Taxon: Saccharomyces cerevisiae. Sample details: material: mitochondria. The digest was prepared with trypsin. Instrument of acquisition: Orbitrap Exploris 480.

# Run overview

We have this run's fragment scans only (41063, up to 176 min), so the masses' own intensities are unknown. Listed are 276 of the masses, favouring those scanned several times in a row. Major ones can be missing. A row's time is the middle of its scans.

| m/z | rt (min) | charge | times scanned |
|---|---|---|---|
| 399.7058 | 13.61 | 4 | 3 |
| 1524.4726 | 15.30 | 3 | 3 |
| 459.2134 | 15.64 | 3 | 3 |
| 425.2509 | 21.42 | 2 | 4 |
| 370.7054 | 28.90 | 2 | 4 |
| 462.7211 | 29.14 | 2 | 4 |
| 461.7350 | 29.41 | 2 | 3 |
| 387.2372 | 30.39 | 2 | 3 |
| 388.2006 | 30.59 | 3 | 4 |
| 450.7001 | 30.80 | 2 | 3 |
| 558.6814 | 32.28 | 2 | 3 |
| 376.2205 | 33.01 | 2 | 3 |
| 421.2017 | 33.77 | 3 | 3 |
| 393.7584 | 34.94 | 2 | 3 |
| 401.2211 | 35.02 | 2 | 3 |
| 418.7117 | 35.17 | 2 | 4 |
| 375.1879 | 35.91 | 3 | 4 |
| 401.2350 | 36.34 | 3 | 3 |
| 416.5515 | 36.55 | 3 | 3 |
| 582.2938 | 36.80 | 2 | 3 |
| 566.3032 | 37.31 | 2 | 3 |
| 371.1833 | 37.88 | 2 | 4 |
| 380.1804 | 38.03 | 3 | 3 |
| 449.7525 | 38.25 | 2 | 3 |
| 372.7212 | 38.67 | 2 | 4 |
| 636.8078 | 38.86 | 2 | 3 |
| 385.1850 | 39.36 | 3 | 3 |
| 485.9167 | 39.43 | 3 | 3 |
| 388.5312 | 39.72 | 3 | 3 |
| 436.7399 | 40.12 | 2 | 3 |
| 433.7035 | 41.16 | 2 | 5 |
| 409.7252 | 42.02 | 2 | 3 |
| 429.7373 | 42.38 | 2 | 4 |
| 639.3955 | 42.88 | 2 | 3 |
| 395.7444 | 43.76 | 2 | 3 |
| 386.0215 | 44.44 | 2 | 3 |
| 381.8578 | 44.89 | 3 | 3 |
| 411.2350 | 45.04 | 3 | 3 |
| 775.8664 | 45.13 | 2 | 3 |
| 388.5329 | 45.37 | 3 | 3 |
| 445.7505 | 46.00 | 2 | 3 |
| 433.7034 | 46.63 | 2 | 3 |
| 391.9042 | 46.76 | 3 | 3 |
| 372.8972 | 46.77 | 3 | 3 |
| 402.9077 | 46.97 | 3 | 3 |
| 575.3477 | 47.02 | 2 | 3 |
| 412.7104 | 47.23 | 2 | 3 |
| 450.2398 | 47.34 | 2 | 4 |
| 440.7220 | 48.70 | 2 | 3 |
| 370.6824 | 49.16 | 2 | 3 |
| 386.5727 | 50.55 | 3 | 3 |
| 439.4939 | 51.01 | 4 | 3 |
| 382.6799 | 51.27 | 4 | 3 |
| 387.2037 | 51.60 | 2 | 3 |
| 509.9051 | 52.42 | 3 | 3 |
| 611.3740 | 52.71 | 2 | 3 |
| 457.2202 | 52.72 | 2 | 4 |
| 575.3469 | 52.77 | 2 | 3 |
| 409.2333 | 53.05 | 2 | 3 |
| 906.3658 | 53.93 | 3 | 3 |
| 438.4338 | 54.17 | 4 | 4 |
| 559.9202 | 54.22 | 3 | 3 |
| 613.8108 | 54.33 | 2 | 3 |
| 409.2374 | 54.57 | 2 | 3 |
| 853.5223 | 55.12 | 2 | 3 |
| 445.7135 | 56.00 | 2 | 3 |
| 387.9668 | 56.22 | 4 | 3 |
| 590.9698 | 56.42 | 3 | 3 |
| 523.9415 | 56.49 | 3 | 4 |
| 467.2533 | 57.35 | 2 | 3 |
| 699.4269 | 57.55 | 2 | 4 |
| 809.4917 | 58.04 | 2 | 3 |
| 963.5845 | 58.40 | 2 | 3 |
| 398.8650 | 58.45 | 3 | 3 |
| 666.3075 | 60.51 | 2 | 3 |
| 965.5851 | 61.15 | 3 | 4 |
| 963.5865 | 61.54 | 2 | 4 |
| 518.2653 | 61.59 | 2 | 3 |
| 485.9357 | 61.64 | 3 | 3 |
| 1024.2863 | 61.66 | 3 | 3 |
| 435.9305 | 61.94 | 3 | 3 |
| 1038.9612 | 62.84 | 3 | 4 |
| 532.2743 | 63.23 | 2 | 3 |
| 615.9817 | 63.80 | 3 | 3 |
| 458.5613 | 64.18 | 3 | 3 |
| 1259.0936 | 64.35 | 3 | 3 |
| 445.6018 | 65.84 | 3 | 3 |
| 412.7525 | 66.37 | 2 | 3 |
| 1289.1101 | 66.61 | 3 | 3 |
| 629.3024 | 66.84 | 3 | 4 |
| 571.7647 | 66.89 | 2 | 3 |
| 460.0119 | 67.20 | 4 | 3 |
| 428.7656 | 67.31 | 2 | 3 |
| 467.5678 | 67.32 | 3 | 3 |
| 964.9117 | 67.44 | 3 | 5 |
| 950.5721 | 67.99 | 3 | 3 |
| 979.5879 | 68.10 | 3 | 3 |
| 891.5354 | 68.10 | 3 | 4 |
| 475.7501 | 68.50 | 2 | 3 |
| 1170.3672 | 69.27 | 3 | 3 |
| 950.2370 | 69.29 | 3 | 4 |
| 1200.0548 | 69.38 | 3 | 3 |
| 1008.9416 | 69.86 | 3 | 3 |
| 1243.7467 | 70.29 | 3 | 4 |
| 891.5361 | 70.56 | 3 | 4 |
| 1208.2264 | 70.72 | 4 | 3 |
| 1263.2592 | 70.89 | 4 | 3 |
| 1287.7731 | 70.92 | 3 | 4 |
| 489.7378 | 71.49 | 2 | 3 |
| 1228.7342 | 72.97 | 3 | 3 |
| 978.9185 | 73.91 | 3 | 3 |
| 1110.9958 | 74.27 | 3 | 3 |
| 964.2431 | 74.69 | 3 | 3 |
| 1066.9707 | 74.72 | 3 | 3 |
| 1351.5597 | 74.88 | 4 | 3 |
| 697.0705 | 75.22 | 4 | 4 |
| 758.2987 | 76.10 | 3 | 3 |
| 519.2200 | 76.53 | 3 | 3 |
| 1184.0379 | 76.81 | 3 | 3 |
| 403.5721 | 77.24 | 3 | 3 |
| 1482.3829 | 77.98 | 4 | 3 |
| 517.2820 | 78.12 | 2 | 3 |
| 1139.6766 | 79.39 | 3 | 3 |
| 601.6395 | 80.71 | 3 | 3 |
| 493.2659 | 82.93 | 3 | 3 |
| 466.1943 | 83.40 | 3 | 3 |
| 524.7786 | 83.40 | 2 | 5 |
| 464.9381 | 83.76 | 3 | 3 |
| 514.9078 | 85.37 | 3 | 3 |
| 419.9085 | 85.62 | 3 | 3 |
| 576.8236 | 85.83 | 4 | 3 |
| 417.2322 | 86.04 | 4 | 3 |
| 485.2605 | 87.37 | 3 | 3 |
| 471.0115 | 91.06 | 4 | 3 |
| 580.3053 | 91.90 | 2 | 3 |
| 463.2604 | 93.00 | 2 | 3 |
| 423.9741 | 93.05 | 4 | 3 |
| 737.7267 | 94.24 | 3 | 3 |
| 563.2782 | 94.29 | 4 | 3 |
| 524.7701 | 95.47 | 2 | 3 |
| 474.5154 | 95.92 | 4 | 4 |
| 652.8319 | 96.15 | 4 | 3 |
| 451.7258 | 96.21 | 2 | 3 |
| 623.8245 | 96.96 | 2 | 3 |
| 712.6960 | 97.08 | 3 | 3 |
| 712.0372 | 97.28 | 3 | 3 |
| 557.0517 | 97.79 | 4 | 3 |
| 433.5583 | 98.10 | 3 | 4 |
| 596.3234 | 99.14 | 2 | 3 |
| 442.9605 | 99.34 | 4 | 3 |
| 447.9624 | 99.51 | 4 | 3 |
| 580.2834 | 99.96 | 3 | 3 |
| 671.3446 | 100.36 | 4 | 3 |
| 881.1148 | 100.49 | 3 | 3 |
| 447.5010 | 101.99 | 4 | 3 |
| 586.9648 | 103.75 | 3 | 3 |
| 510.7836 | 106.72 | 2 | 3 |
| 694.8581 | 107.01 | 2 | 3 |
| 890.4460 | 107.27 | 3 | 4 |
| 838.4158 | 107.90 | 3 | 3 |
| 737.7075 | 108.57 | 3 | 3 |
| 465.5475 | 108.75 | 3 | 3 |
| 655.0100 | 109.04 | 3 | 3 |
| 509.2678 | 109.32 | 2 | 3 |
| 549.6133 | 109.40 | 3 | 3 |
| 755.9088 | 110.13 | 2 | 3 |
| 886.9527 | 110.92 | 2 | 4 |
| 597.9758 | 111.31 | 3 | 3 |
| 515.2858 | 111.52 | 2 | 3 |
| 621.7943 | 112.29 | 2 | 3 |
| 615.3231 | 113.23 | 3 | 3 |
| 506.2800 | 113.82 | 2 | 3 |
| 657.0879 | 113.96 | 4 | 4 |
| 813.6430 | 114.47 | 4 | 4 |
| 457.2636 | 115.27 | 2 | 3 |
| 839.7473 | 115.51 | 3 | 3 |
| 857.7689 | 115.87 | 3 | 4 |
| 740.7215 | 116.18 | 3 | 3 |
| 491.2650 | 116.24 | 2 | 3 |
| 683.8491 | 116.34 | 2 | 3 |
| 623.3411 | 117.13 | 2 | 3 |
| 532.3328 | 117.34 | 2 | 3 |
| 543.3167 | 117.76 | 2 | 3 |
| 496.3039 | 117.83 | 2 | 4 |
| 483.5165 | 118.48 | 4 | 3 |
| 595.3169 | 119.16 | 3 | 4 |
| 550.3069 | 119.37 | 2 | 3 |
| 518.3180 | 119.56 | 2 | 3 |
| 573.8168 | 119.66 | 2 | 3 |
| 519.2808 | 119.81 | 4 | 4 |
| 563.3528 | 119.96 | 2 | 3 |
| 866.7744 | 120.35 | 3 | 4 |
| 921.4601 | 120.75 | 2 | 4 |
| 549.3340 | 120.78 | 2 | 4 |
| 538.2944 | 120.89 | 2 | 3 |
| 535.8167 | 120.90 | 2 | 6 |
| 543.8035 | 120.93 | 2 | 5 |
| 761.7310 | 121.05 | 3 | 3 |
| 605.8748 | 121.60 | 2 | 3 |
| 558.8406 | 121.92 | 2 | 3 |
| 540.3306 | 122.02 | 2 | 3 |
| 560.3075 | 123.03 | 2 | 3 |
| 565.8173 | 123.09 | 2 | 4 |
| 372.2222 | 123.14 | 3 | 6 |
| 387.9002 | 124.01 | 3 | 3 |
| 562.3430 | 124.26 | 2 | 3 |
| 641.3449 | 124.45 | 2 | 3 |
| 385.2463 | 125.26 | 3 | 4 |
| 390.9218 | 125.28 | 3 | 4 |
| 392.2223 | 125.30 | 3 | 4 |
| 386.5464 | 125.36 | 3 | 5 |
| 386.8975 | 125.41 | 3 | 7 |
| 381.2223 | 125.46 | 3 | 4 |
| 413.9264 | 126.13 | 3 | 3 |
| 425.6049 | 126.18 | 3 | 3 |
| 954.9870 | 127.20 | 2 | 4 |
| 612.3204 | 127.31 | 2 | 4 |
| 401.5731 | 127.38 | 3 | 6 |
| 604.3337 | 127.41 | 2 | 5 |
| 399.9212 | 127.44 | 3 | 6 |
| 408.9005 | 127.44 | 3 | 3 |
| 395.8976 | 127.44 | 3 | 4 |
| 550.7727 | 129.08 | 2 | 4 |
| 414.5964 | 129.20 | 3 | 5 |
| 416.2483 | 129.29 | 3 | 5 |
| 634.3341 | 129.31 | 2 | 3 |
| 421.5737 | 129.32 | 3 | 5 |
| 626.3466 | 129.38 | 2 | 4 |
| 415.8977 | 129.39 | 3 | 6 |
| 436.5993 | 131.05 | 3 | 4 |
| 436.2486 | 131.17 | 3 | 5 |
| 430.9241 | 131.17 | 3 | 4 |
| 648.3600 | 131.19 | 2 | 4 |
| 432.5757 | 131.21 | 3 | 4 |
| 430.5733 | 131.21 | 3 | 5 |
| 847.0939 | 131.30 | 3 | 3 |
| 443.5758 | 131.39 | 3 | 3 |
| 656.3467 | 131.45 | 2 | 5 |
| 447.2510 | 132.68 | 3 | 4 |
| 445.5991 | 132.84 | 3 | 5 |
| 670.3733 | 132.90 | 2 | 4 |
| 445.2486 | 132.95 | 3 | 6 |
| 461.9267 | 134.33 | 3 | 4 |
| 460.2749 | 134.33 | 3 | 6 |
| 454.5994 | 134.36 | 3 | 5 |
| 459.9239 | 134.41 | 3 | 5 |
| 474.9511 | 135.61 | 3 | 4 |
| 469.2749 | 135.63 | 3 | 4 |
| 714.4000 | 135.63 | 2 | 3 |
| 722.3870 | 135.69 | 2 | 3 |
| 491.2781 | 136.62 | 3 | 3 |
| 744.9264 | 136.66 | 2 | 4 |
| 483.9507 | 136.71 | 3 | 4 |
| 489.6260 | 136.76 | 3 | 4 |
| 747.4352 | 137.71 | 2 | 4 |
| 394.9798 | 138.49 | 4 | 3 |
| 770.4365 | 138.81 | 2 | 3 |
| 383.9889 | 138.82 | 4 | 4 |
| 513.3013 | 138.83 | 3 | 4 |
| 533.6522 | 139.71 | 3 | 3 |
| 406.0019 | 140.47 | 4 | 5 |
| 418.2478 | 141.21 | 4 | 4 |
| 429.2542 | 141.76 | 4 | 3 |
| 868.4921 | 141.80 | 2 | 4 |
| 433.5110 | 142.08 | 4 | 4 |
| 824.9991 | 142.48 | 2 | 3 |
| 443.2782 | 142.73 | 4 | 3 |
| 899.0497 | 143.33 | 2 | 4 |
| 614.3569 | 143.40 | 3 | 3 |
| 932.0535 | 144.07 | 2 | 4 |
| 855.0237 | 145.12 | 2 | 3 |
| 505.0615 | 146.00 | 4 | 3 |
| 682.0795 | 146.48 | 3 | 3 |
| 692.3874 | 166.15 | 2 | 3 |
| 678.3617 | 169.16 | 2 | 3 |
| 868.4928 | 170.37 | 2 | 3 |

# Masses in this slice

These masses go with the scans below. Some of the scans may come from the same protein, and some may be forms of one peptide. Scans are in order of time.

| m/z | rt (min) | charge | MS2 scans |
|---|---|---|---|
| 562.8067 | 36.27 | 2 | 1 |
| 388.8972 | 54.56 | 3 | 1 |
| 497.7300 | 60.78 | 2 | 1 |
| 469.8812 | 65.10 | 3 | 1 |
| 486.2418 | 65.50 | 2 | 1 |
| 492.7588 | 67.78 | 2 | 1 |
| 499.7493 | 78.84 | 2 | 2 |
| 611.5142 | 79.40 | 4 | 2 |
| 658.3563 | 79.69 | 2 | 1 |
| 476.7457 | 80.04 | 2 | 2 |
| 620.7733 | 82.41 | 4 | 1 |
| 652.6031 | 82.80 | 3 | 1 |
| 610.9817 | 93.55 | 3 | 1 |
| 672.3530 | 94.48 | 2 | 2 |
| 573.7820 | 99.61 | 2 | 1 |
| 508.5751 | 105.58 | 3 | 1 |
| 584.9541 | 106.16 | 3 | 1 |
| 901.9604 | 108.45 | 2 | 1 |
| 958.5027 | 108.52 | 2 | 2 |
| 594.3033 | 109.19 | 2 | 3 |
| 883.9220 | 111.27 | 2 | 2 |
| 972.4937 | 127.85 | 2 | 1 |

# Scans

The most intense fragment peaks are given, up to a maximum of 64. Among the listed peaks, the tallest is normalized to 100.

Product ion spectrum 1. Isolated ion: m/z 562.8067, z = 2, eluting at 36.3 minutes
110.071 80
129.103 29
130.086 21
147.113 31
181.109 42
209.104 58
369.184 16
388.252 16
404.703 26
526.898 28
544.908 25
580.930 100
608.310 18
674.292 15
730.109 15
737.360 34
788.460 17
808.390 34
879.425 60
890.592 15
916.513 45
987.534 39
Rank 1: HAQTAVEAAVK, very strong, 99%
Marked peaks: y1 at 147.113, y4 at 388.252, y8 at 788.460, y9 at 916.513, y10 at 987.534, b2 at 209.104, b6 at 608.310, b7 at 737.360, b7^2 at 369.184, b8 at 808.390, b8^2 at 404.703, b9 at 879.425, y1-H2O at 129.103, y1-NH3 at 130.086, a2 at 181.109, H immonium at 110.071

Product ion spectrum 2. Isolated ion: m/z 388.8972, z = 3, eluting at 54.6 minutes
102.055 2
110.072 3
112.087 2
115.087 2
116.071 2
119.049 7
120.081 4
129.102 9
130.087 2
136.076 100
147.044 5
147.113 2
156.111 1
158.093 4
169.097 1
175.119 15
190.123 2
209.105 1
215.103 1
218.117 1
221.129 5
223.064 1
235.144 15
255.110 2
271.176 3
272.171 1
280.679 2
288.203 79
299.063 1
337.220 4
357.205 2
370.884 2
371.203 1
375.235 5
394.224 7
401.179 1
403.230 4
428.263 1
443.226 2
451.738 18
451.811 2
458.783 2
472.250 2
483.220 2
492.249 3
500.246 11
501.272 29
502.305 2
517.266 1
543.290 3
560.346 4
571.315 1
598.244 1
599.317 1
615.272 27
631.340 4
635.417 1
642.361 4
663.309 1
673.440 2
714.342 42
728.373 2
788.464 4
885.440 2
Rank 1: TFKDIK(cam)SIR, strong, 90%
Marked peaks: y1 at 175.119, y2 at 288.203, y3 at 375.235, y4 at 560.346, y4^2 at 280.679, y5 at 673.440, y5^2 at 337.220, y6 at 788.464, y7^2 at 458.783, b4 at 492.249, y1-NH3 at 158.093, y2-NH3 at 271.176, a2 at 221.129, R-NH3 immonium at 112.087, F immonium at 120.081

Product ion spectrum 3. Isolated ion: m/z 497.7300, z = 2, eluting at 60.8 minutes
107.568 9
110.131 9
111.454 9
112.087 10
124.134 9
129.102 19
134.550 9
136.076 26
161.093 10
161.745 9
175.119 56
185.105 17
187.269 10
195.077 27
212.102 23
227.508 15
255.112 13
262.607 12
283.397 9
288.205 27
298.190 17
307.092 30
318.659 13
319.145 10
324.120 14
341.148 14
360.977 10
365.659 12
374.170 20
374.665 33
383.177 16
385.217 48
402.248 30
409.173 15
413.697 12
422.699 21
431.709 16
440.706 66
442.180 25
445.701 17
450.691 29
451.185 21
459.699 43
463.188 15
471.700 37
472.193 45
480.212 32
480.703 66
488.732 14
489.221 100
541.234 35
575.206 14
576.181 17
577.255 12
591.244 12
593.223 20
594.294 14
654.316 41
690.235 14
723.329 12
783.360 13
Rank 1: NPEIDNLR with an aluminium ion in place of three protons (+23.958 Da) (unlocalised), strong, 90%
Marked peaks: y1 at 175.119, y2 at 288.205, y3 at 402.248, y4 at 541.234, y5 at 654.316, y6 at 783.360, y7^2 at 440.706, b2 at 212.102, b3 at 341.148, b5 at 593.223, y3-NH3 at 385.217, y4-NH3^2 at 262.607, y5-H2O^2 at 318.659, y5-NH3^2 at 319.145, y6-H2O^2 at 383.177, y7-H2O^2 at 431.709, b2-NH3 at 195.077, b3-NH3 at 324.120, b5-H2O at 575.206, b5-NH3 at 576.181, b6-NH3 at 690.235, prec-H2O^2 at 488.732, prec-NH3^2 at 489.221, R-NH3 immonium at 112.087

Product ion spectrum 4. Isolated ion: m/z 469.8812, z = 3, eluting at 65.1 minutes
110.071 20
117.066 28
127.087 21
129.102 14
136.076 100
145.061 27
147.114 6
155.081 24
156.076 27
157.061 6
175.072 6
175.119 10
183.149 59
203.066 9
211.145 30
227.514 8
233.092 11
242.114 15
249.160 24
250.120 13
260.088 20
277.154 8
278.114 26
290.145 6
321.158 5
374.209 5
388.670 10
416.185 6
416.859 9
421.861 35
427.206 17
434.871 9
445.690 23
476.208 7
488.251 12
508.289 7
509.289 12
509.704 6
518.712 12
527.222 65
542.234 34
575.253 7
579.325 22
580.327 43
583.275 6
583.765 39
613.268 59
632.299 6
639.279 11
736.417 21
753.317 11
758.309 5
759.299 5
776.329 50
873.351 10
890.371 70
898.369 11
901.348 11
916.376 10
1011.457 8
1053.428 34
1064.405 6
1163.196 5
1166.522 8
Rank 1: SGPLYNYADRDH, very strong, 99%
Marked peaks: y1 at 156.076, y3 at 427.206, y4 at 542.234, y5 at 613.268, y6 at 776.329, y6^2 at 388.670, y7 at 890.371, y7^2 at 445.690, y8 at 1053.428, y8^2 at 527.222, y9 at 1166.522, y9^2 at 583.765, y10^3 at 421.861, b2 at 145.061, b3 at 242.114, b6 at 632.299, y6-NH3 at 759.299, y7-NH3 at 873.351, y8-NH3^2 at 518.712, y9-NH3^2 at 575.253, a2 at 117.066, int(GP-CO) at 127.087, int(GP) at 155.081, int(PL-CO) at 183.149, int(PL) at 211.145, int(LY-CO) at 249.160, int(YN-CO) at 250.120, int(LY) at 277.154, int(YN) at 278.114, int(PLY) at 374.209, int(PLYN) at 488.251, H immonium at 110.071, Y immonium at 136.076

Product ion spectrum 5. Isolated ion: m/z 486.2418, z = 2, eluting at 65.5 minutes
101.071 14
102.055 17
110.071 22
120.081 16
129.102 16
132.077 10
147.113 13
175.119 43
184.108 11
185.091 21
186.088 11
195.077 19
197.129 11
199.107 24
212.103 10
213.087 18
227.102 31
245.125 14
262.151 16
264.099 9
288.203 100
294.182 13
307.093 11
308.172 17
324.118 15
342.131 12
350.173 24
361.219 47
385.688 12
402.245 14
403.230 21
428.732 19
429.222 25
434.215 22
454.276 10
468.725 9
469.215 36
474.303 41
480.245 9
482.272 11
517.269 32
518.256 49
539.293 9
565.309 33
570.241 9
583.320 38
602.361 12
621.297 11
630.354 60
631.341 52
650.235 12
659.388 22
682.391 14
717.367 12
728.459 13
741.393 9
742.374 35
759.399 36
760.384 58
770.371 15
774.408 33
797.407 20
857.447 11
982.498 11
Compared with scan 3, the neutral mass is about 22.98 Da lighter. Recurring here: scan 3's y1, y2 and y3. Moved by the same mass: scan 3's b5 to 570.241.
Rank 1: N(deam)PEIDNLR, weak, 55% / NPEIDN(deam)LR, weak, 40%
The doubt is over which residue is modified.
Marked peaks (best match): y1 at 175.119, y2 at 288.203, y3 at 402.245, y4 at 517.269, y5 at 630.354, y6 at 759.399, y7^2 at 428.732, b2 at 213.087, b3 at 342.131, b5 at 570.241, y6-H2O at 741.393, y6-NH3 at 742.374, b2-H2O at 195.077, b3-H2O at 324.118, a2 at 185.091, E immonium at 102.055

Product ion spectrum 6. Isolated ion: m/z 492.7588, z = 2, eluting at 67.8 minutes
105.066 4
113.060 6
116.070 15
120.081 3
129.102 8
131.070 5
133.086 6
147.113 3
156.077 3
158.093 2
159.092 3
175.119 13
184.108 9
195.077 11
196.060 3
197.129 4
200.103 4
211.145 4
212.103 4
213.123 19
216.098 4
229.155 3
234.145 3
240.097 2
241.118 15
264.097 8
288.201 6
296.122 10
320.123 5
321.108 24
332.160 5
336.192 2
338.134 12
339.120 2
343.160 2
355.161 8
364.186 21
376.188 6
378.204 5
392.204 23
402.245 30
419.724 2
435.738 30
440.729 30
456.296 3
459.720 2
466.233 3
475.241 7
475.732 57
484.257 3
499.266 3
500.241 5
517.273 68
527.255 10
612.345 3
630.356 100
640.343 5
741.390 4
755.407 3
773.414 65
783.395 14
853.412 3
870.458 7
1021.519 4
Compared with scan 3, this peptide measures about 9.94 Da lighter. Shared peaks include that scan's b2, y1, y2 and y3. Shifted by that mass, divided by the ion's charge: that scan's y6 to 773.414, y7^2 to 435.738.
Rank 1: NPE(me)IDNLR, strong, 90%
Marked peaks: y1 at 175.119, y2 at 288.201, y3 at 402.245, y4 at 517.273, y5 at 630.356, y6 at 773.414, y7 at 870.458, y7^2 at 435.738, b2 at 212.103, b3 at 355.161, y1-NH3 at 158.093, y4-H2O at 499.266, y4-NH3 at 500.241, y5-H2O at 612.345, y6-H2O at 755.407, y6-H2O^2 at 378.204, b2-NH3 at 195.077, b3-NH3 at 338.134, a2 at 184.108, int(PE(me)-CO) at 213.123, int(PE(me)) at 241.118, int(IDN) at 343.160

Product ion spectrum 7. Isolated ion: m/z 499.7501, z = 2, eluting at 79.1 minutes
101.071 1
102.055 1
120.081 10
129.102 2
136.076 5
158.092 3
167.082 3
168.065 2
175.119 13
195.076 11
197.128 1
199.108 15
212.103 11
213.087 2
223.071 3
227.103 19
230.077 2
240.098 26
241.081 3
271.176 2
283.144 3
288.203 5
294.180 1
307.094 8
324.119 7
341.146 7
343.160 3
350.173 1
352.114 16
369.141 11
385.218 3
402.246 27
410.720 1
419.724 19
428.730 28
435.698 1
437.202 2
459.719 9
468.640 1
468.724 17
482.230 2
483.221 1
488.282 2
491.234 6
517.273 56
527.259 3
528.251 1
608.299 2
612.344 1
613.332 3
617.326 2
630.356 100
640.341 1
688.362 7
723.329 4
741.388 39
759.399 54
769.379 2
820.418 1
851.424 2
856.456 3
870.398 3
Compared with scan 3, the neutral mass is about 4.04 Da heavier. Shared peaks include that scan's y1, y2 and y3.
Rank 1: (fo)-NPEIDNLR, strong, 85%
Marked peaks: y1 at 175.119, y2 at 288.203, y3 at 402.246, y4 at 517.273, y5 at 630.356, y6 at 759.399, y7 at 856.456, y7^2 at 428.730, b2 at 240.098, b3 at 369.141, y1-NH3 at 158.092, y2-NH3 at 271.176, y3-NH3 at 385.218, y5-H2O at 612.344, y5-NH3 at 613.332, y6-H2O at 741.388, y7-H2O^2 at 419.724, b2-NH3 at 223.071, b3-NH3 at 352.114, a2 at 212.103, a3 at 341.146, prec-NH3^2 at 491.234, int(PE-CO) at 199.108, int(PE) at 227.103, int(DN) at 230.077, int(IDN) at 343.160, E immonium at 102.055

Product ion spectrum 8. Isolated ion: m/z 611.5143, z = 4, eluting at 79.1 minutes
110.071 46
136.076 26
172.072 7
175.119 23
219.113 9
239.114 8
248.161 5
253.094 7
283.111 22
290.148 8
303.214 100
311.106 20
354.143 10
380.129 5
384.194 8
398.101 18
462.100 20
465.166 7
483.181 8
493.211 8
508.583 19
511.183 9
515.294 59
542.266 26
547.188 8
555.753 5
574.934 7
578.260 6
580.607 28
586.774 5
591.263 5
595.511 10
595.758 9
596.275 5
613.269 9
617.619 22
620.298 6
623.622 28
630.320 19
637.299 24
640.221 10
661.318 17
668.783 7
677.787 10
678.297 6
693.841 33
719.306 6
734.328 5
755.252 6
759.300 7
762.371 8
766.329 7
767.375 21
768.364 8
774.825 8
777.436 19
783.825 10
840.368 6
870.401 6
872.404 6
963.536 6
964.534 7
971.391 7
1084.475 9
Rank 1: M(ox)YC(triox)IEDTHLTQNYHDPDKR, strong, 90%
Marked peaks: y1 at 175.119, y2 at 303.214, y4 at 515.294, y5 at 630.320, y6 at 767.375, y6^2 at 384.194, y9^2 at 586.774, y10^2 at 637.299, y11^2 at 693.841, y12^2 at 762.371, y12^3 at 508.583, y13^3 at 542.266, y14^2 at 870.401, y14^3 at 580.607, y15^3 at 623.622, y16^3 at 661.318, b2 at 311.106, b3 at 462.100, y9-NH3^2 at 578.260, b3-CH4SO at 398.101, b4-CH4SO at 511.183, b6-CH4SO at 755.252, a2 at 283.111, prec-CH4SO^4 at 595.511, int(TH) at 239.114, int(HD) at 253.094, int(DTH) at 354.143, int(EDTH) at 483.181, H immonium at 110.071, Y immonium at 136.076, prec-CH4SO^4 isotope at 595.758

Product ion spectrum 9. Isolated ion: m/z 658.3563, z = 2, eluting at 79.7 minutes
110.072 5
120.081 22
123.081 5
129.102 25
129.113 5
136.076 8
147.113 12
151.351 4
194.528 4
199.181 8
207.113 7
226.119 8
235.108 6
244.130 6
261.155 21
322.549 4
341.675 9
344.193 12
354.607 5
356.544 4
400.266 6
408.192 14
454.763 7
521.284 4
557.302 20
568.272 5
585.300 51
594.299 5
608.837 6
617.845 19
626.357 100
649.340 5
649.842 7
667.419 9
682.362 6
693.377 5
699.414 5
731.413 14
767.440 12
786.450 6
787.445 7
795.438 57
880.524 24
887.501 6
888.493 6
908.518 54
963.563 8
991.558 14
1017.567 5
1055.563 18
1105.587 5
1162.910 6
Rank 1: REEGIPLLM(ox)NK, very strong, 99%
Marked peaks: y1 at 147.113, y2 at 261.155, y3 at 408.192, y4 at 521.284, y6 at 731.413, b5 at 585.300, b6 at 682.362, b6^2 at 341.675, b7 at 795.438, b8 at 908.518, b8^2 at 454.763, b9 at 1055.563, y1-H2O at 129.102, y2-NH3 at 244.130, y3-CH4SO at 344.193, y6-CH4SO at 667.419, b5-NH3 at 568.272, b9-CH4SO at 991.558, a1 at 129.113, a5 at 557.302, a7 at 767.440, a8 at 880.524, prec-CH4SO^2 at 626.357, prec-NH3^2 at 649.842

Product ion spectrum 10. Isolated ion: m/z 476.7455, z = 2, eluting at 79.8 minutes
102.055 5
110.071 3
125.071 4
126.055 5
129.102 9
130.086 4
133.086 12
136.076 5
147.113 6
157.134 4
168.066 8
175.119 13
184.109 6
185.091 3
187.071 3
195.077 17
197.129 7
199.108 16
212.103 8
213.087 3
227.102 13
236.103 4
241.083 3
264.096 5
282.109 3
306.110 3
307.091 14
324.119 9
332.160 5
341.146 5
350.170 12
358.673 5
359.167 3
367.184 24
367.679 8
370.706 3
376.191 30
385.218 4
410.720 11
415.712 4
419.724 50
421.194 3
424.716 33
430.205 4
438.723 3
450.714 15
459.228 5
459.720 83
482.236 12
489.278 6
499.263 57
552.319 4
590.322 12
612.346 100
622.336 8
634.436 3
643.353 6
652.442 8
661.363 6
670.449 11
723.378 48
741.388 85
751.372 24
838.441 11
Against scan 6, this peptide measures about 32.03 Da lighter. The peaks in common include that scan's b2 and y1. Moved by the same mass, divided by the ion's charge: scan 6's y6 to 741.388, y7 to 838.441, y7^2 to 419.724.
Rank 1: NPEID(-h2o)NLR, strong, 90%
Marked peaks: y1 at 175.119, y4 at 499.263, y5 at 612.346, y6 at 741.388, y7 at 838.441, y7^2 at 419.724, b2 at 212.103, b3 at 341.146, y3-NH3 at 385.218, y4-NH3 at 482.236, y6-H2O at 723.378, y7-H2O^2 at 410.720, b2-NH3 at 195.077, b3-NH3 at 324.119, a2 at 184.109, int(PE-CO) at 199.108, int(PE) at 227.102, E immonium at 102.055

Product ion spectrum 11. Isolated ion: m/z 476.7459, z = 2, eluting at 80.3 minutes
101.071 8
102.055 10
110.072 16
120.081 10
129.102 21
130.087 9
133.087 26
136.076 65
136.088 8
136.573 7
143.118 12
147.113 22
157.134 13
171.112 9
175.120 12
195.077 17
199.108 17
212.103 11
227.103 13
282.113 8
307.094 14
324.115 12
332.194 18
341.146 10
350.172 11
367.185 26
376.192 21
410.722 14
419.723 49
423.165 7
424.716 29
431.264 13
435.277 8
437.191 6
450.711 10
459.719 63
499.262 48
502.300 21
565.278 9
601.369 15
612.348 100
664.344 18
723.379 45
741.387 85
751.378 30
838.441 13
The same precursor as scan 10. The peaks in common include that scan's b2, b3, y1, y4, y5, y6, y7 and y7^2.
Rank 1: NPEID(-h2o)NLR, strong, 85%
Marked peaks: y1 at 175.120, y4 at 499.262, y5 at 612.348, y6 at 741.387, y7 at 838.441, y7^2 at 419.723, b2 at 212.103, b3 at 341.146, y6-H2O at 723.379, y7-H2O^2 at 410.722, b2-NH3 at 195.077, b3-NH3 at 324.115, int(PE-CO) at 199.108, int(PE) at 227.103, E immonium at 102.055

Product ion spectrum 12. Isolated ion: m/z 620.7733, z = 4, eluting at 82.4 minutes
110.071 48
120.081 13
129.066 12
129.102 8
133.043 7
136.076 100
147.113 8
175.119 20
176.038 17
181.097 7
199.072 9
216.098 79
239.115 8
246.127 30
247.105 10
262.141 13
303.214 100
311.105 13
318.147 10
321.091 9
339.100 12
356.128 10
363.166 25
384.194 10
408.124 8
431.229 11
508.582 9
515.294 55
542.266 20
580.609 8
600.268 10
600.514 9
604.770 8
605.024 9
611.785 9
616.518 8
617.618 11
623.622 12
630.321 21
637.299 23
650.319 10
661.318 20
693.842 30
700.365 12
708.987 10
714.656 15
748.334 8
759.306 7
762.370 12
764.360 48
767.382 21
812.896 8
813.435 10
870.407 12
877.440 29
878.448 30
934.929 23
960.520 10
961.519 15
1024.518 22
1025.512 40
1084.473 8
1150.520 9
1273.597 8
Compared with scan 8, this peptide measures about 37.04 Da heavier. The peaks in common include that scan's y11^2, y12^2, y12^3, y13^3, y14^2, y14^3, y15^3 and y16^3.
Rank 1: (fo)-M(ox)YC(cam)IEDTHLTQNYHDPDKR, strong, 85%
Marked peaks: y1 at 175.119, y2 at 303.214, y4 at 515.294, y5 at 630.321, y6 at 767.382, y6^2 at 384.194, y10 at 1273.597, y10^2 at 637.299, y11^2 at 693.842, y12^2 at 762.370, y12^3 at 508.582, y13^2 at 812.896, y13^3 at 542.266, y14^2 at 870.407, y14^3 at 580.609, y15^2 at 934.929, y15^3 at 623.622, y16^3 at 661.318, y17^3 at 714.656, b1 at 176.038, b2 at 339.100, b2-H2O at 321.091, a2 at 311.105, prec-CH4SO^4 at 604.770, prec-NH3^4 at 616.518, int(TH) at 239.115, H immonium at 110.071, C(cam) immonium at 133.043, Y immonium at 136.076, prec-CH4SO^4 isotope at 605.024

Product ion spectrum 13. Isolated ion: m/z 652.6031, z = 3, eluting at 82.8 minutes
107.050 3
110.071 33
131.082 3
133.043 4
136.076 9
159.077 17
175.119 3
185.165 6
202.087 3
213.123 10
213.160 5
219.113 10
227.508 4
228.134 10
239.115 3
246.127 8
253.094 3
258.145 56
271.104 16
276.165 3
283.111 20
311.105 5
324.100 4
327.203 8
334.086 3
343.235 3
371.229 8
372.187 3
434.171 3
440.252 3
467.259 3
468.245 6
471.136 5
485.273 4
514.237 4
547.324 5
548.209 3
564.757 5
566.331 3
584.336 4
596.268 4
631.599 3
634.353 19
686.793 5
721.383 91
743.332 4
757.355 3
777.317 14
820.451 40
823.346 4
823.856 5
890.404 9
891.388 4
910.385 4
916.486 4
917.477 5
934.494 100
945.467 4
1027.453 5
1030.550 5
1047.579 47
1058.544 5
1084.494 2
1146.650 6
Rank 1: M(ox)YC(cam)IEDTHLTQNYHD, very strong, 98%
Marked peaks: y2 at 271.104, y3 at 434.171, y4 at 548.209, y6 at 777.317, y7 at 890.404, y8 at 1027.453, y8^2 at 514.237, y9^2 at 564.757, y11^2 at 686.793, y12^2 at 743.332, y13^2 at 823.346, b2 at 311.105, b3 at 471.136, y2-H2O at 253.094, a2 at 283.111, H immonium at 110.071, C(cam) immonium at 133.043, Y immonium at 136.076

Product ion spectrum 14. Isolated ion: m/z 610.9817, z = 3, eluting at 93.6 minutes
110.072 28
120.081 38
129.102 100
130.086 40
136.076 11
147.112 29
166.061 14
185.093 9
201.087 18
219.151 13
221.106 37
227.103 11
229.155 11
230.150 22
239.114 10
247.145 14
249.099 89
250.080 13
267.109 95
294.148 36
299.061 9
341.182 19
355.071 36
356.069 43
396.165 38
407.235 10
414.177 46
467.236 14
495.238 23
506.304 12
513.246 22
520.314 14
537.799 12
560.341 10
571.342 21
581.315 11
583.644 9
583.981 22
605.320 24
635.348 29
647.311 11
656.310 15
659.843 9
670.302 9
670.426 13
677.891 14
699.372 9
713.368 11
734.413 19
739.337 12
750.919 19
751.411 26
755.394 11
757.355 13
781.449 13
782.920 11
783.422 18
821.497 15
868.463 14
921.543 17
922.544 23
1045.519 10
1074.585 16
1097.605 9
Rank 1: unassigned

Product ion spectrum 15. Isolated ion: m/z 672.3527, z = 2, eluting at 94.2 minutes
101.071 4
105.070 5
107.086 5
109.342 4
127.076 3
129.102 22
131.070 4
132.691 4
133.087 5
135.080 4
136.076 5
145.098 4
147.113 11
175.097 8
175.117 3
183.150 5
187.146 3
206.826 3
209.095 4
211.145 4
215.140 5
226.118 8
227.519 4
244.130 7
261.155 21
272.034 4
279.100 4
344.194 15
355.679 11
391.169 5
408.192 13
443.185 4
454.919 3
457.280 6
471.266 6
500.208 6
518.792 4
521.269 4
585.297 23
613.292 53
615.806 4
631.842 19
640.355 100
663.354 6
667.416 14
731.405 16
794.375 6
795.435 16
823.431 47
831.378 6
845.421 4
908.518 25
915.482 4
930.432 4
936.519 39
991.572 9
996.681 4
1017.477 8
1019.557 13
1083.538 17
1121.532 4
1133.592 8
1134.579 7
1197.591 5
Relative to scan 9, the neutral mass is about 27.99 Da heavier. Shared peaks include that scan's y1, y2, y3 and y6. Moved by the same mass, divided by the ion's charge: scan 9's b5 to 613.292, b6^2 to 355.679, b7 to 823.431, b8 to 936.519, b9 to 1083.538.
Rank 1: (fo)-REEGIPLLM(ox)NK, moderate, 75%
Marked peaks: y1 at 147.113, y2 at 261.155, y3 at 408.192, y4 at 521.269, y6 at 731.405, b3 at 443.185, b4 at 500.208, b5 at 613.292, b6^2 at 355.679, b7 at 823.431, b8 at 936.519, b9 at 1083.538, b10 at 1197.591, y1-H2O at 129.102, y2-NH3 at 244.130, y3-CH4SO at 344.194, y3-NH3 at 391.169, y6-CH4SO at 667.416, b9-CH4SO at 1019.557, b10-CH4SO at 1133.592, a5 at 585.297, a7 at 795.435, a8 at 908.518, prec-CH4SO^2 at 640.355, prec-H2O^2 at 663.354, int(PLLM(ox)) at 471.266

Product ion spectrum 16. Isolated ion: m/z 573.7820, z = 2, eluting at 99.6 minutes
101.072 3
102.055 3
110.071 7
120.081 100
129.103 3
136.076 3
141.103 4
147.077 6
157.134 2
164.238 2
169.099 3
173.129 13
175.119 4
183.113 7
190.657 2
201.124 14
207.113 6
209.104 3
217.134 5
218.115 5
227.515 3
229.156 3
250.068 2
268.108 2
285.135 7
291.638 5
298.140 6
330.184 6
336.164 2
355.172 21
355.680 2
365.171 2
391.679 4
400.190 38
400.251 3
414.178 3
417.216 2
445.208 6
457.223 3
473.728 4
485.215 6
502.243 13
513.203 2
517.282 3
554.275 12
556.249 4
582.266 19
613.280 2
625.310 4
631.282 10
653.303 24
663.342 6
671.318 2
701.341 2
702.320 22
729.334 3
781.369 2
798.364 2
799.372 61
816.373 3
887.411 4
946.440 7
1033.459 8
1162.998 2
Rank 1: ISFPAEFHAQ, very strong, 99%
Marked peaks: y1 at 147.077, y2 at 218.115, y3 at 355.172, y4 at 502.243, y5 at 631.282, y6 at 702.320, y7 at 799.372, y7^2 at 400.190, y8 at 946.440, y8^2 at 473.728, y9 at 1033.459, b2 at 201.124, y4-NH3 at 485.215, y5-H2O at 613.280, y7-H2O at 781.369, y7-NH3^2 at 391.679, b2-H2O at 183.113, b3-H2O at 330.184, a2 at 173.129, int(PA-CO) at 141.103, int(PA) at 169.099, int(HA) at 209.104, int(FH) at 285.135, int(PAE) at 298.140, int(EFH) at 414.178, int(FPAE) at 445.208, int(PAEFH) at 582.266, int(PAEFHA) at 653.303, Q immonium at 101.072, E immonium at 102.055, H immonium at 110.071, F immonium at 120.081

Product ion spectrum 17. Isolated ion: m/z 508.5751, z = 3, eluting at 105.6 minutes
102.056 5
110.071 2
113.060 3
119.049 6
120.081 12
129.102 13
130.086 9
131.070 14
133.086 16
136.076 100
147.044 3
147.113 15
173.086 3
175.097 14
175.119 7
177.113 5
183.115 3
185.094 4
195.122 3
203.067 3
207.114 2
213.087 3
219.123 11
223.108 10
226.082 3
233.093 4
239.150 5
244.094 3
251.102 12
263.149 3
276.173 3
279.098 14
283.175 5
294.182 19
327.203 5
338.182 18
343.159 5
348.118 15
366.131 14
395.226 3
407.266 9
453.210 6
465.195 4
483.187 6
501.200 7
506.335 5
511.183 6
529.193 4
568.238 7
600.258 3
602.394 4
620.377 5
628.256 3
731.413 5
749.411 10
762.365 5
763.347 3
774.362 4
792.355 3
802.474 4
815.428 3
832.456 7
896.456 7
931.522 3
Rank 1: YDSYVM(ox)ENVLFK, very strong, 99%
Marked peaks: y1 at 147.113, y2 at 294.182, y3 at 407.266, y4 at 506.335, y5 at 620.377, y7 at 896.456, b2 at 279.098, b3 at 366.131, b4 at 529.193, b5 at 628.256, y1-H2O at 129.102, y1-NH3 at 130.086, y2-H2O at 276.173, y6-H2O at 731.413, y7-CH4SO at 832.456, y8-CH4SO at 931.522, b3-H2O at 348.118, b4-H2O at 511.183, a2 at 251.102, a4 at 501.200, int(DS) at 203.067, int(EN-H2O) at 226.082, int(EN) at 244.094, int(NVL) at 327.203, int(ENV) at 343.159, int(DSYV) at 465.195, E immonium at 102.056, F immonium at 120.081, Y immonium at 136.076

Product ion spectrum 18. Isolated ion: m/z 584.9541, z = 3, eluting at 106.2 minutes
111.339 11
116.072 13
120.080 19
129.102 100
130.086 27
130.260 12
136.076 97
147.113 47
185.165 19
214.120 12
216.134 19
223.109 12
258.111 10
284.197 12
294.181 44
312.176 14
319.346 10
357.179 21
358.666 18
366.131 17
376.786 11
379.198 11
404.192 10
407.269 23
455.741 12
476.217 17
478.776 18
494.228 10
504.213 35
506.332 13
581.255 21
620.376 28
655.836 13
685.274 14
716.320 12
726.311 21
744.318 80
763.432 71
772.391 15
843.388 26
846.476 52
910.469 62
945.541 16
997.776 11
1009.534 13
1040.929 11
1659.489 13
Relative to scan 17, the neutral mass is about 229.14 Da heavier. The peaks in common include scan 17's y1, y2, y3, y4 and y5.
Rank 1: SKYDSYVM(ox)E(me)NVLFK, strong, 90%
Marked peaks: y1 at 147.113, y2 at 294.181, y3 at 407.269, y4 at 506.332, y5 at 620.376, y6 at 763.432, y7 at 910.469, y7^2 at 455.741, y8 at 1009.534, b2 at 216.134, b3 at 379.198, b4 at 494.228, b5 at 581.255, b6 at 744.318, b7 at 843.388, y1-H2O at 129.102, y1-NH3 at 130.086, y7-CH4SO at 846.476, y8-CH4SO at 945.541, b4-H2O at 476.217, b6-H2O at 726.311, a6 at 716.320, int(NV) at 214.120, int(E(me)NV) at 357.179, int(YDS) at 366.131, int(VM(ox)E(me)N) at 504.213, F immonium at 120.080, Y immonium at 136.076

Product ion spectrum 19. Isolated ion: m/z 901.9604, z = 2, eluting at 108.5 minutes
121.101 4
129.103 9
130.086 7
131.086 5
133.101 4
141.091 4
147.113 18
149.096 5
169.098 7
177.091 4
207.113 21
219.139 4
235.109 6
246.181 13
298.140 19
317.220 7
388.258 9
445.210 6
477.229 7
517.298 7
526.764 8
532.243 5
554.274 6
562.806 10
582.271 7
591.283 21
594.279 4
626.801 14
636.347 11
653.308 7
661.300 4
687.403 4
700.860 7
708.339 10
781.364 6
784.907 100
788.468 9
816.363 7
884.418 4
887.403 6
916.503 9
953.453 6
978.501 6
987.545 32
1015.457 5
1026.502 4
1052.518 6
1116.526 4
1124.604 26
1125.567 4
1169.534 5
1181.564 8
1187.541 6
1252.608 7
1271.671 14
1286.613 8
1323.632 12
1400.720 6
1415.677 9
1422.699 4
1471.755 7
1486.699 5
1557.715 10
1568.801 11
Compared with scan 1, this peptide measures about 678.31 Da heavier. The peaks in common include scan 1's y1, y4, y9 and y10. Shifted by that mass, divided by the ion's charge: that scan's b2 to 887.403 (b8 here), b6 to 1286.613 (b12 here), b7 to 1415.677 (b13 here), b7^2 to 708.339 (b13^2 here), b8 to 1486.699 (b14 here).
Rank 1: SFPAEFHAQTAVEAAVK, very strong, 99%
Marked peaks: y1 at 147.113, y2 at 246.181, y3 at 317.220, y4 at 388.258, y5 at 517.298, y7 at 687.403, y9 at 916.503, y10 at 987.545, y11 at 1124.604, y11^2 at 562.806, y12 at 1271.671, y12^2 at 636.347, y13 at 1400.720, y13^2 at 700.860, y14 at 1471.755, y15 at 1568.801, y15^2 at 784.907, b2 at 235.109, b5 at 532.243, b7 at 816.363, b8 at 887.403, b9 at 1015.457, b10 at 1116.526, b11 at 1187.541, b11^2 at 594.279, b12 at 1286.613, b13 at 1415.677, b13^2 at 708.339, b14 at 1486.699, b15 at 1557.715, y1-H2O at 129.103, y1-NH3 at 130.086, b6-H2O at 661.300, b11-H2O at 1169.534, a2 at 207.113, int(PA) at 169.098, int(PAE) at 298.140, int(FPAE) at 445.210, int(PAEFHA) at 653.308

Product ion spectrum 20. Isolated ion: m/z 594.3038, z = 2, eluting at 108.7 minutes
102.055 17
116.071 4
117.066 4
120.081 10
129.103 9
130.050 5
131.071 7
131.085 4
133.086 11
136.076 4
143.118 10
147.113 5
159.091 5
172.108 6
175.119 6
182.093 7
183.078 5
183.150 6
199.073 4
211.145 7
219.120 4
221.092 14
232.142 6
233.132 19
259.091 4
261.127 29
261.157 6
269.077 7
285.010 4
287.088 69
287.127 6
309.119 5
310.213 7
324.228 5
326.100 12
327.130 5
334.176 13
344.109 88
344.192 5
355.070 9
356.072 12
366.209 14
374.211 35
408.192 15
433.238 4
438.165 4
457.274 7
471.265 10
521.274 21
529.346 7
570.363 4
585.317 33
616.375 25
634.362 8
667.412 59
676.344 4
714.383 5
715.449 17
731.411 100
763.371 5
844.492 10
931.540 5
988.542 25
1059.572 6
Compared with scan 9, the neutral mass is about 128.11 Da lighter. The peaks in common include that scan's y1, y2, y3, y4 and y6.
Rank 1: (fo)-EEGIPLLM(ox)NK, moderate, 80%
Marked peaks: y1 at 147.113, y2 at 261.157, y3 at 408.192, y4 at 521.274, y5 at 634.362, y6 at 731.411, y6^2 at 366.209, y7 at 844.492, b2 at 287.088, b3 at 344.109, y1-H2O at 129.103, y3-CH4SO at 344.192, y5-CH4SO at 570.363, y6-CH4SO at 667.412, y6-NH3 at 714.383, b2-H2O at 269.077, b3-H2O at 326.100, a1 at 130.050, a2 at 259.091, int(IP-CO) at 183.150, int(IP) at 211.145, int(LM(ox)-CO) at 233.132, int(LM(ox)) at 261.127, int(IPL) at 324.228, int(LLM(ox)) at 374.211, int(PLLM(ox)) at 471.265, E immonium at 102.055

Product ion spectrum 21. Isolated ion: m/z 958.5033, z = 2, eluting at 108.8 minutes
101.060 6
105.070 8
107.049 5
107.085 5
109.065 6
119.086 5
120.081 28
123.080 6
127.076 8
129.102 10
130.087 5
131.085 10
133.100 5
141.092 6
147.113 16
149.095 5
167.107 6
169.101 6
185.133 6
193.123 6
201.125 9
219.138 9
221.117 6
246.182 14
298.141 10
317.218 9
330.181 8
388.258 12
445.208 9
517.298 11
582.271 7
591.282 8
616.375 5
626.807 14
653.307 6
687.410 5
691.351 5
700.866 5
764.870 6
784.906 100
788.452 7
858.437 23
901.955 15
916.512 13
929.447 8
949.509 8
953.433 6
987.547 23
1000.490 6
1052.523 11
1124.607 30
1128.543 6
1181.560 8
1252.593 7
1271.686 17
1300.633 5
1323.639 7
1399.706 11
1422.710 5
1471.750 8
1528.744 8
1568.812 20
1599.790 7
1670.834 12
Compared with scan 19, this peptide measures about 113.09 Da heavier. The peaks in common include that scan's y9, y10, y11, y12, y13^2, y14, y15 and y15^2. Shifted by that mass: that scan's b7 to 929.447 (b8 here), b8 to 1000.490 (b9 here), b9 to 1128.543 (b10 here), b11 to 1300.633 (b12 here), b12 to 1399.706 (b13 here).
Rank 1: ISFPAEFHAQTAVEAAVK, very strong, 99%
Marked peaks: y1 at 147.113, y2 at 246.182, y3 at 317.218, y4 at 388.258, y5 at 517.298, y6 at 616.375, y7 at 687.410, y8 at 788.452, y9 at 916.512, y10 at 987.547, y11 at 1124.607, y12 at 1271.686, y13^2 at 700.866, y14 at 1471.750, y15 at 1568.812, y15^2 at 784.906, y16^2 at 858.437, y17^2 at 901.955, b2 at 201.125, b8 at 929.447, b9 at 1000.490, b10 at 1128.543, b12 at 1300.633, b13 at 1399.706, b14 at 1528.744, b14^2 at 764.870, b15 at 1599.790, b16 at 1670.834, y1-H2O at 129.102, y1-NH3 at 130.087, b3-H2O at 330.181, b13-H2O^2 at 691.351, prec-H2O^2 at 949.509, int(PAE) at 298.141, int(FPAE) at 445.208, int(PAEFH) at 582.271, int(PAEFHA) at 653.307, F immonium at 120.081

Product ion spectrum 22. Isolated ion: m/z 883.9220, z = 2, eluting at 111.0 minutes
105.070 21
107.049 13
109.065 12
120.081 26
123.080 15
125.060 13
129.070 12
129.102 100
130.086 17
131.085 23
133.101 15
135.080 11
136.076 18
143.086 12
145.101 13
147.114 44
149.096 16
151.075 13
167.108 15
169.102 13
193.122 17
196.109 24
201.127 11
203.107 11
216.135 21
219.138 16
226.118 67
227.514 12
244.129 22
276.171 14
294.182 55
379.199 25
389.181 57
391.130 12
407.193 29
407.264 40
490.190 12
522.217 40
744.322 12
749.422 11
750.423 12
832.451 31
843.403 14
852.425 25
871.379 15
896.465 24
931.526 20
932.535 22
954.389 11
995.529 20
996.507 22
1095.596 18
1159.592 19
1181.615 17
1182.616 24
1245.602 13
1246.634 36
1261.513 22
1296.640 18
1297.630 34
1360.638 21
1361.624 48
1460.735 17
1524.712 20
Against scan 18, the neutral mass is about 13.99 Da heavier. The peaks in common include scan 18's y1, y2 and y3.
Rank 1: (fo)-SKYDSYVM(ox)ENVLFK, strong, 90%
Marked peaks: y1 at 147.114, y2 at 294.182, y3 at 407.264, y6 at 749.422, y7 at 896.465, y8 at 995.529, y10 at 1245.602, y11 at 1360.638, b2 at 244.129, b3 at 407.193, b4 at 522.217, b7 at 871.379, b10 at 1261.513, y1-H2O at 129.102, y1-NH3 at 130.086, y2-H2O at 276.171, y8-CH4SO at 931.526, y10-CH4SO at 1181.615, y11-CH4SO at 1296.640, b2-H2O at 226.118, b3-H2O at 389.181, a2 at 216.135, a3 at 379.199, int(M(ox)EN) at 391.130, F immonium at 120.081, Y immonium at 136.076, y8-CH4SO isotope at 932.535, y10-CH4SO isotope at 1182.616

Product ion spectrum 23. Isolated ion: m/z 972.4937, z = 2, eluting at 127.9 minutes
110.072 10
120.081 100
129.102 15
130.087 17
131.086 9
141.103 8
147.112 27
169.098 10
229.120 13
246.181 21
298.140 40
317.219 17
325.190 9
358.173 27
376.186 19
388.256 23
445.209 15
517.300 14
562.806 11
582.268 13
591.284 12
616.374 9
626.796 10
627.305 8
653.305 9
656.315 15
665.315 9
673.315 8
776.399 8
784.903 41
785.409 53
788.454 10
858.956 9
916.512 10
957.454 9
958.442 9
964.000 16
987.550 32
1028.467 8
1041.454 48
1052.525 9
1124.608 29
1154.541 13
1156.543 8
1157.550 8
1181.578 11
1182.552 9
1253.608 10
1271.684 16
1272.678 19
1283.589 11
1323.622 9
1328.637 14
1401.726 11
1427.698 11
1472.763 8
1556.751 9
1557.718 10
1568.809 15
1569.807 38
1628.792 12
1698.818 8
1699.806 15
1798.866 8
Compared with scan 21, the neutral mass is about 27.98 Da heavier. The peaks in common include scan 21's y6, y8, y9, y10, y11, y12, y15 and y15^2. Moved by the same mass: that scan's b9 to 1028.467, b10 to 1156.543, b12 to 1328.637, b13 to 1427.698, b14 to 1556.751.
Rank 1: (fo)-ISFPAEFHAQTAVEAAVK, moderate, 75% / IS(fo)FPAEFHAQTAVEAAVK, very weak, 10%
The doubt is over which residue is modified.
Marked peaks (best match): y1 at 147.112, y2 at 246.181, y3 at 317.219, y4 at 388.256, y5 at 517.300, y6 at 616.374, y8 at 788.454, y9 at 916.512, y10 at 987.550, y11 at 1124.608, y11^2 at 562.806, y12 at 1271.684, y15 at 1568.809, y15^2 at 784.903, b2 at 229.120, b3 at 376.186, b6 at 673.315, b8 at 957.454, b9 at 1028.467, b10 at 1156.543, b12 at 1328.637, b13 at 1427.698, b14 at 1556.751, b16 at 1698.818, y1-H2O at 129.102, y1-NH3 at 130.087, y15-NH3^2 at 776.399, b3-H2O at 358.173, b12-NH3^2 at 656.315, prec-NH3^2 at 964.000, int(PA-CO) at 141.103, int(PA) at 169.098, int(PAE) at 298.140, int(FPAE) at 445.209, int(PAEFH) at 582.268, int(PAEFHA) at 653.305, H immonium at 110.072, F immonium at 120.081, y15^2 isotope at 785.409, b10 isotope at 1157.550, y12 isotope at 1272.678

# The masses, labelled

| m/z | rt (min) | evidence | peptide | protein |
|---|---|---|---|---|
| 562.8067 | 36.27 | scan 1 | HAQTAVEAAVK | PDH1 |
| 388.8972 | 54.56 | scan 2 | TFKDIK(cam)SIR | PDH1 |
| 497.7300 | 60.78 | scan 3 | NPEIDNLR plus an aluminium ion in place of three protons (+23.958 Da), site not determined | PDH1 |
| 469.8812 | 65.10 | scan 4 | SGPLYNYADRDH | PDH1 |
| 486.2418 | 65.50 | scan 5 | N(deam)PEIDNLR (site uncertain) | PDH1 |
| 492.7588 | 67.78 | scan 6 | NPE(me)IDNLR | PDH1 |
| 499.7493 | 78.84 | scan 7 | (fo)-NPEIDNLR | PDH1 |
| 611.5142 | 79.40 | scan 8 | M(ox)YC(triox)IEDTHLTQNYHDPDKR | PDH1 |
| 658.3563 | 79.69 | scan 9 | REEGIPLLM(ox)NK | PDH1 |
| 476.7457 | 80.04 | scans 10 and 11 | NPEID(-h2o)NLR | PDH1 |
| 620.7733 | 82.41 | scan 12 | (fo)-M(ox)YC(cam)IEDTHLTQNYHDPDKR | PDH1 |
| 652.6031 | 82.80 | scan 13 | M(ox)YC(cam)IEDTHLTQNYHD | PDH1 |
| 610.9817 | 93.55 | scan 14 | unassigned | - |
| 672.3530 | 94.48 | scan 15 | (fo)-REEGIPLLM(ox)NK (uncertain) | PDH1, if the peptide is right |
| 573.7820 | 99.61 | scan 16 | ISFPAEFHAQ | PDH1 |
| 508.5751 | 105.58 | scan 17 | YDSYVM(ox)ENVLFK | PDH1 |
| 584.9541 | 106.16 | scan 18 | SKYDSYVM(ox)E(me)NVLFK | PDH1 |
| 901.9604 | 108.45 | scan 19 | SFPAEFHAQTAVEAAVK | PDH1 |
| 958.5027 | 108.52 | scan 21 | ISFPAEFHAQTAVEAAVK | PDH1 |
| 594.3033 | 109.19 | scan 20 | (fo)-EEGIPLLM(ox)NK (uncertain) | PDH1, if the peptide is right |
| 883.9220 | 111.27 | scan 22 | (fo)-SKYDSYVM(ox)ENVLFK | PDH1 |
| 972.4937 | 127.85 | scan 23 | (fo)-ISFPAEFHAQTAVEAAVK (site uncertain) | PDH1 |

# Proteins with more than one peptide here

- Scans 1, 2, 3, 4, 5, 6, 7, 8, 9, 10, 11, 12, 13, 16, 17, 18, 19, 21, 22 and 23: 12 peptides of Probable 2-methylcitrate dehydratase (PDH1, Q12428). These scans cover residues 302-333, 344-352, 366-377, 404-411, 414-432 and 463-473 of its 516 residues. Scans 15 and 20 may belong here too.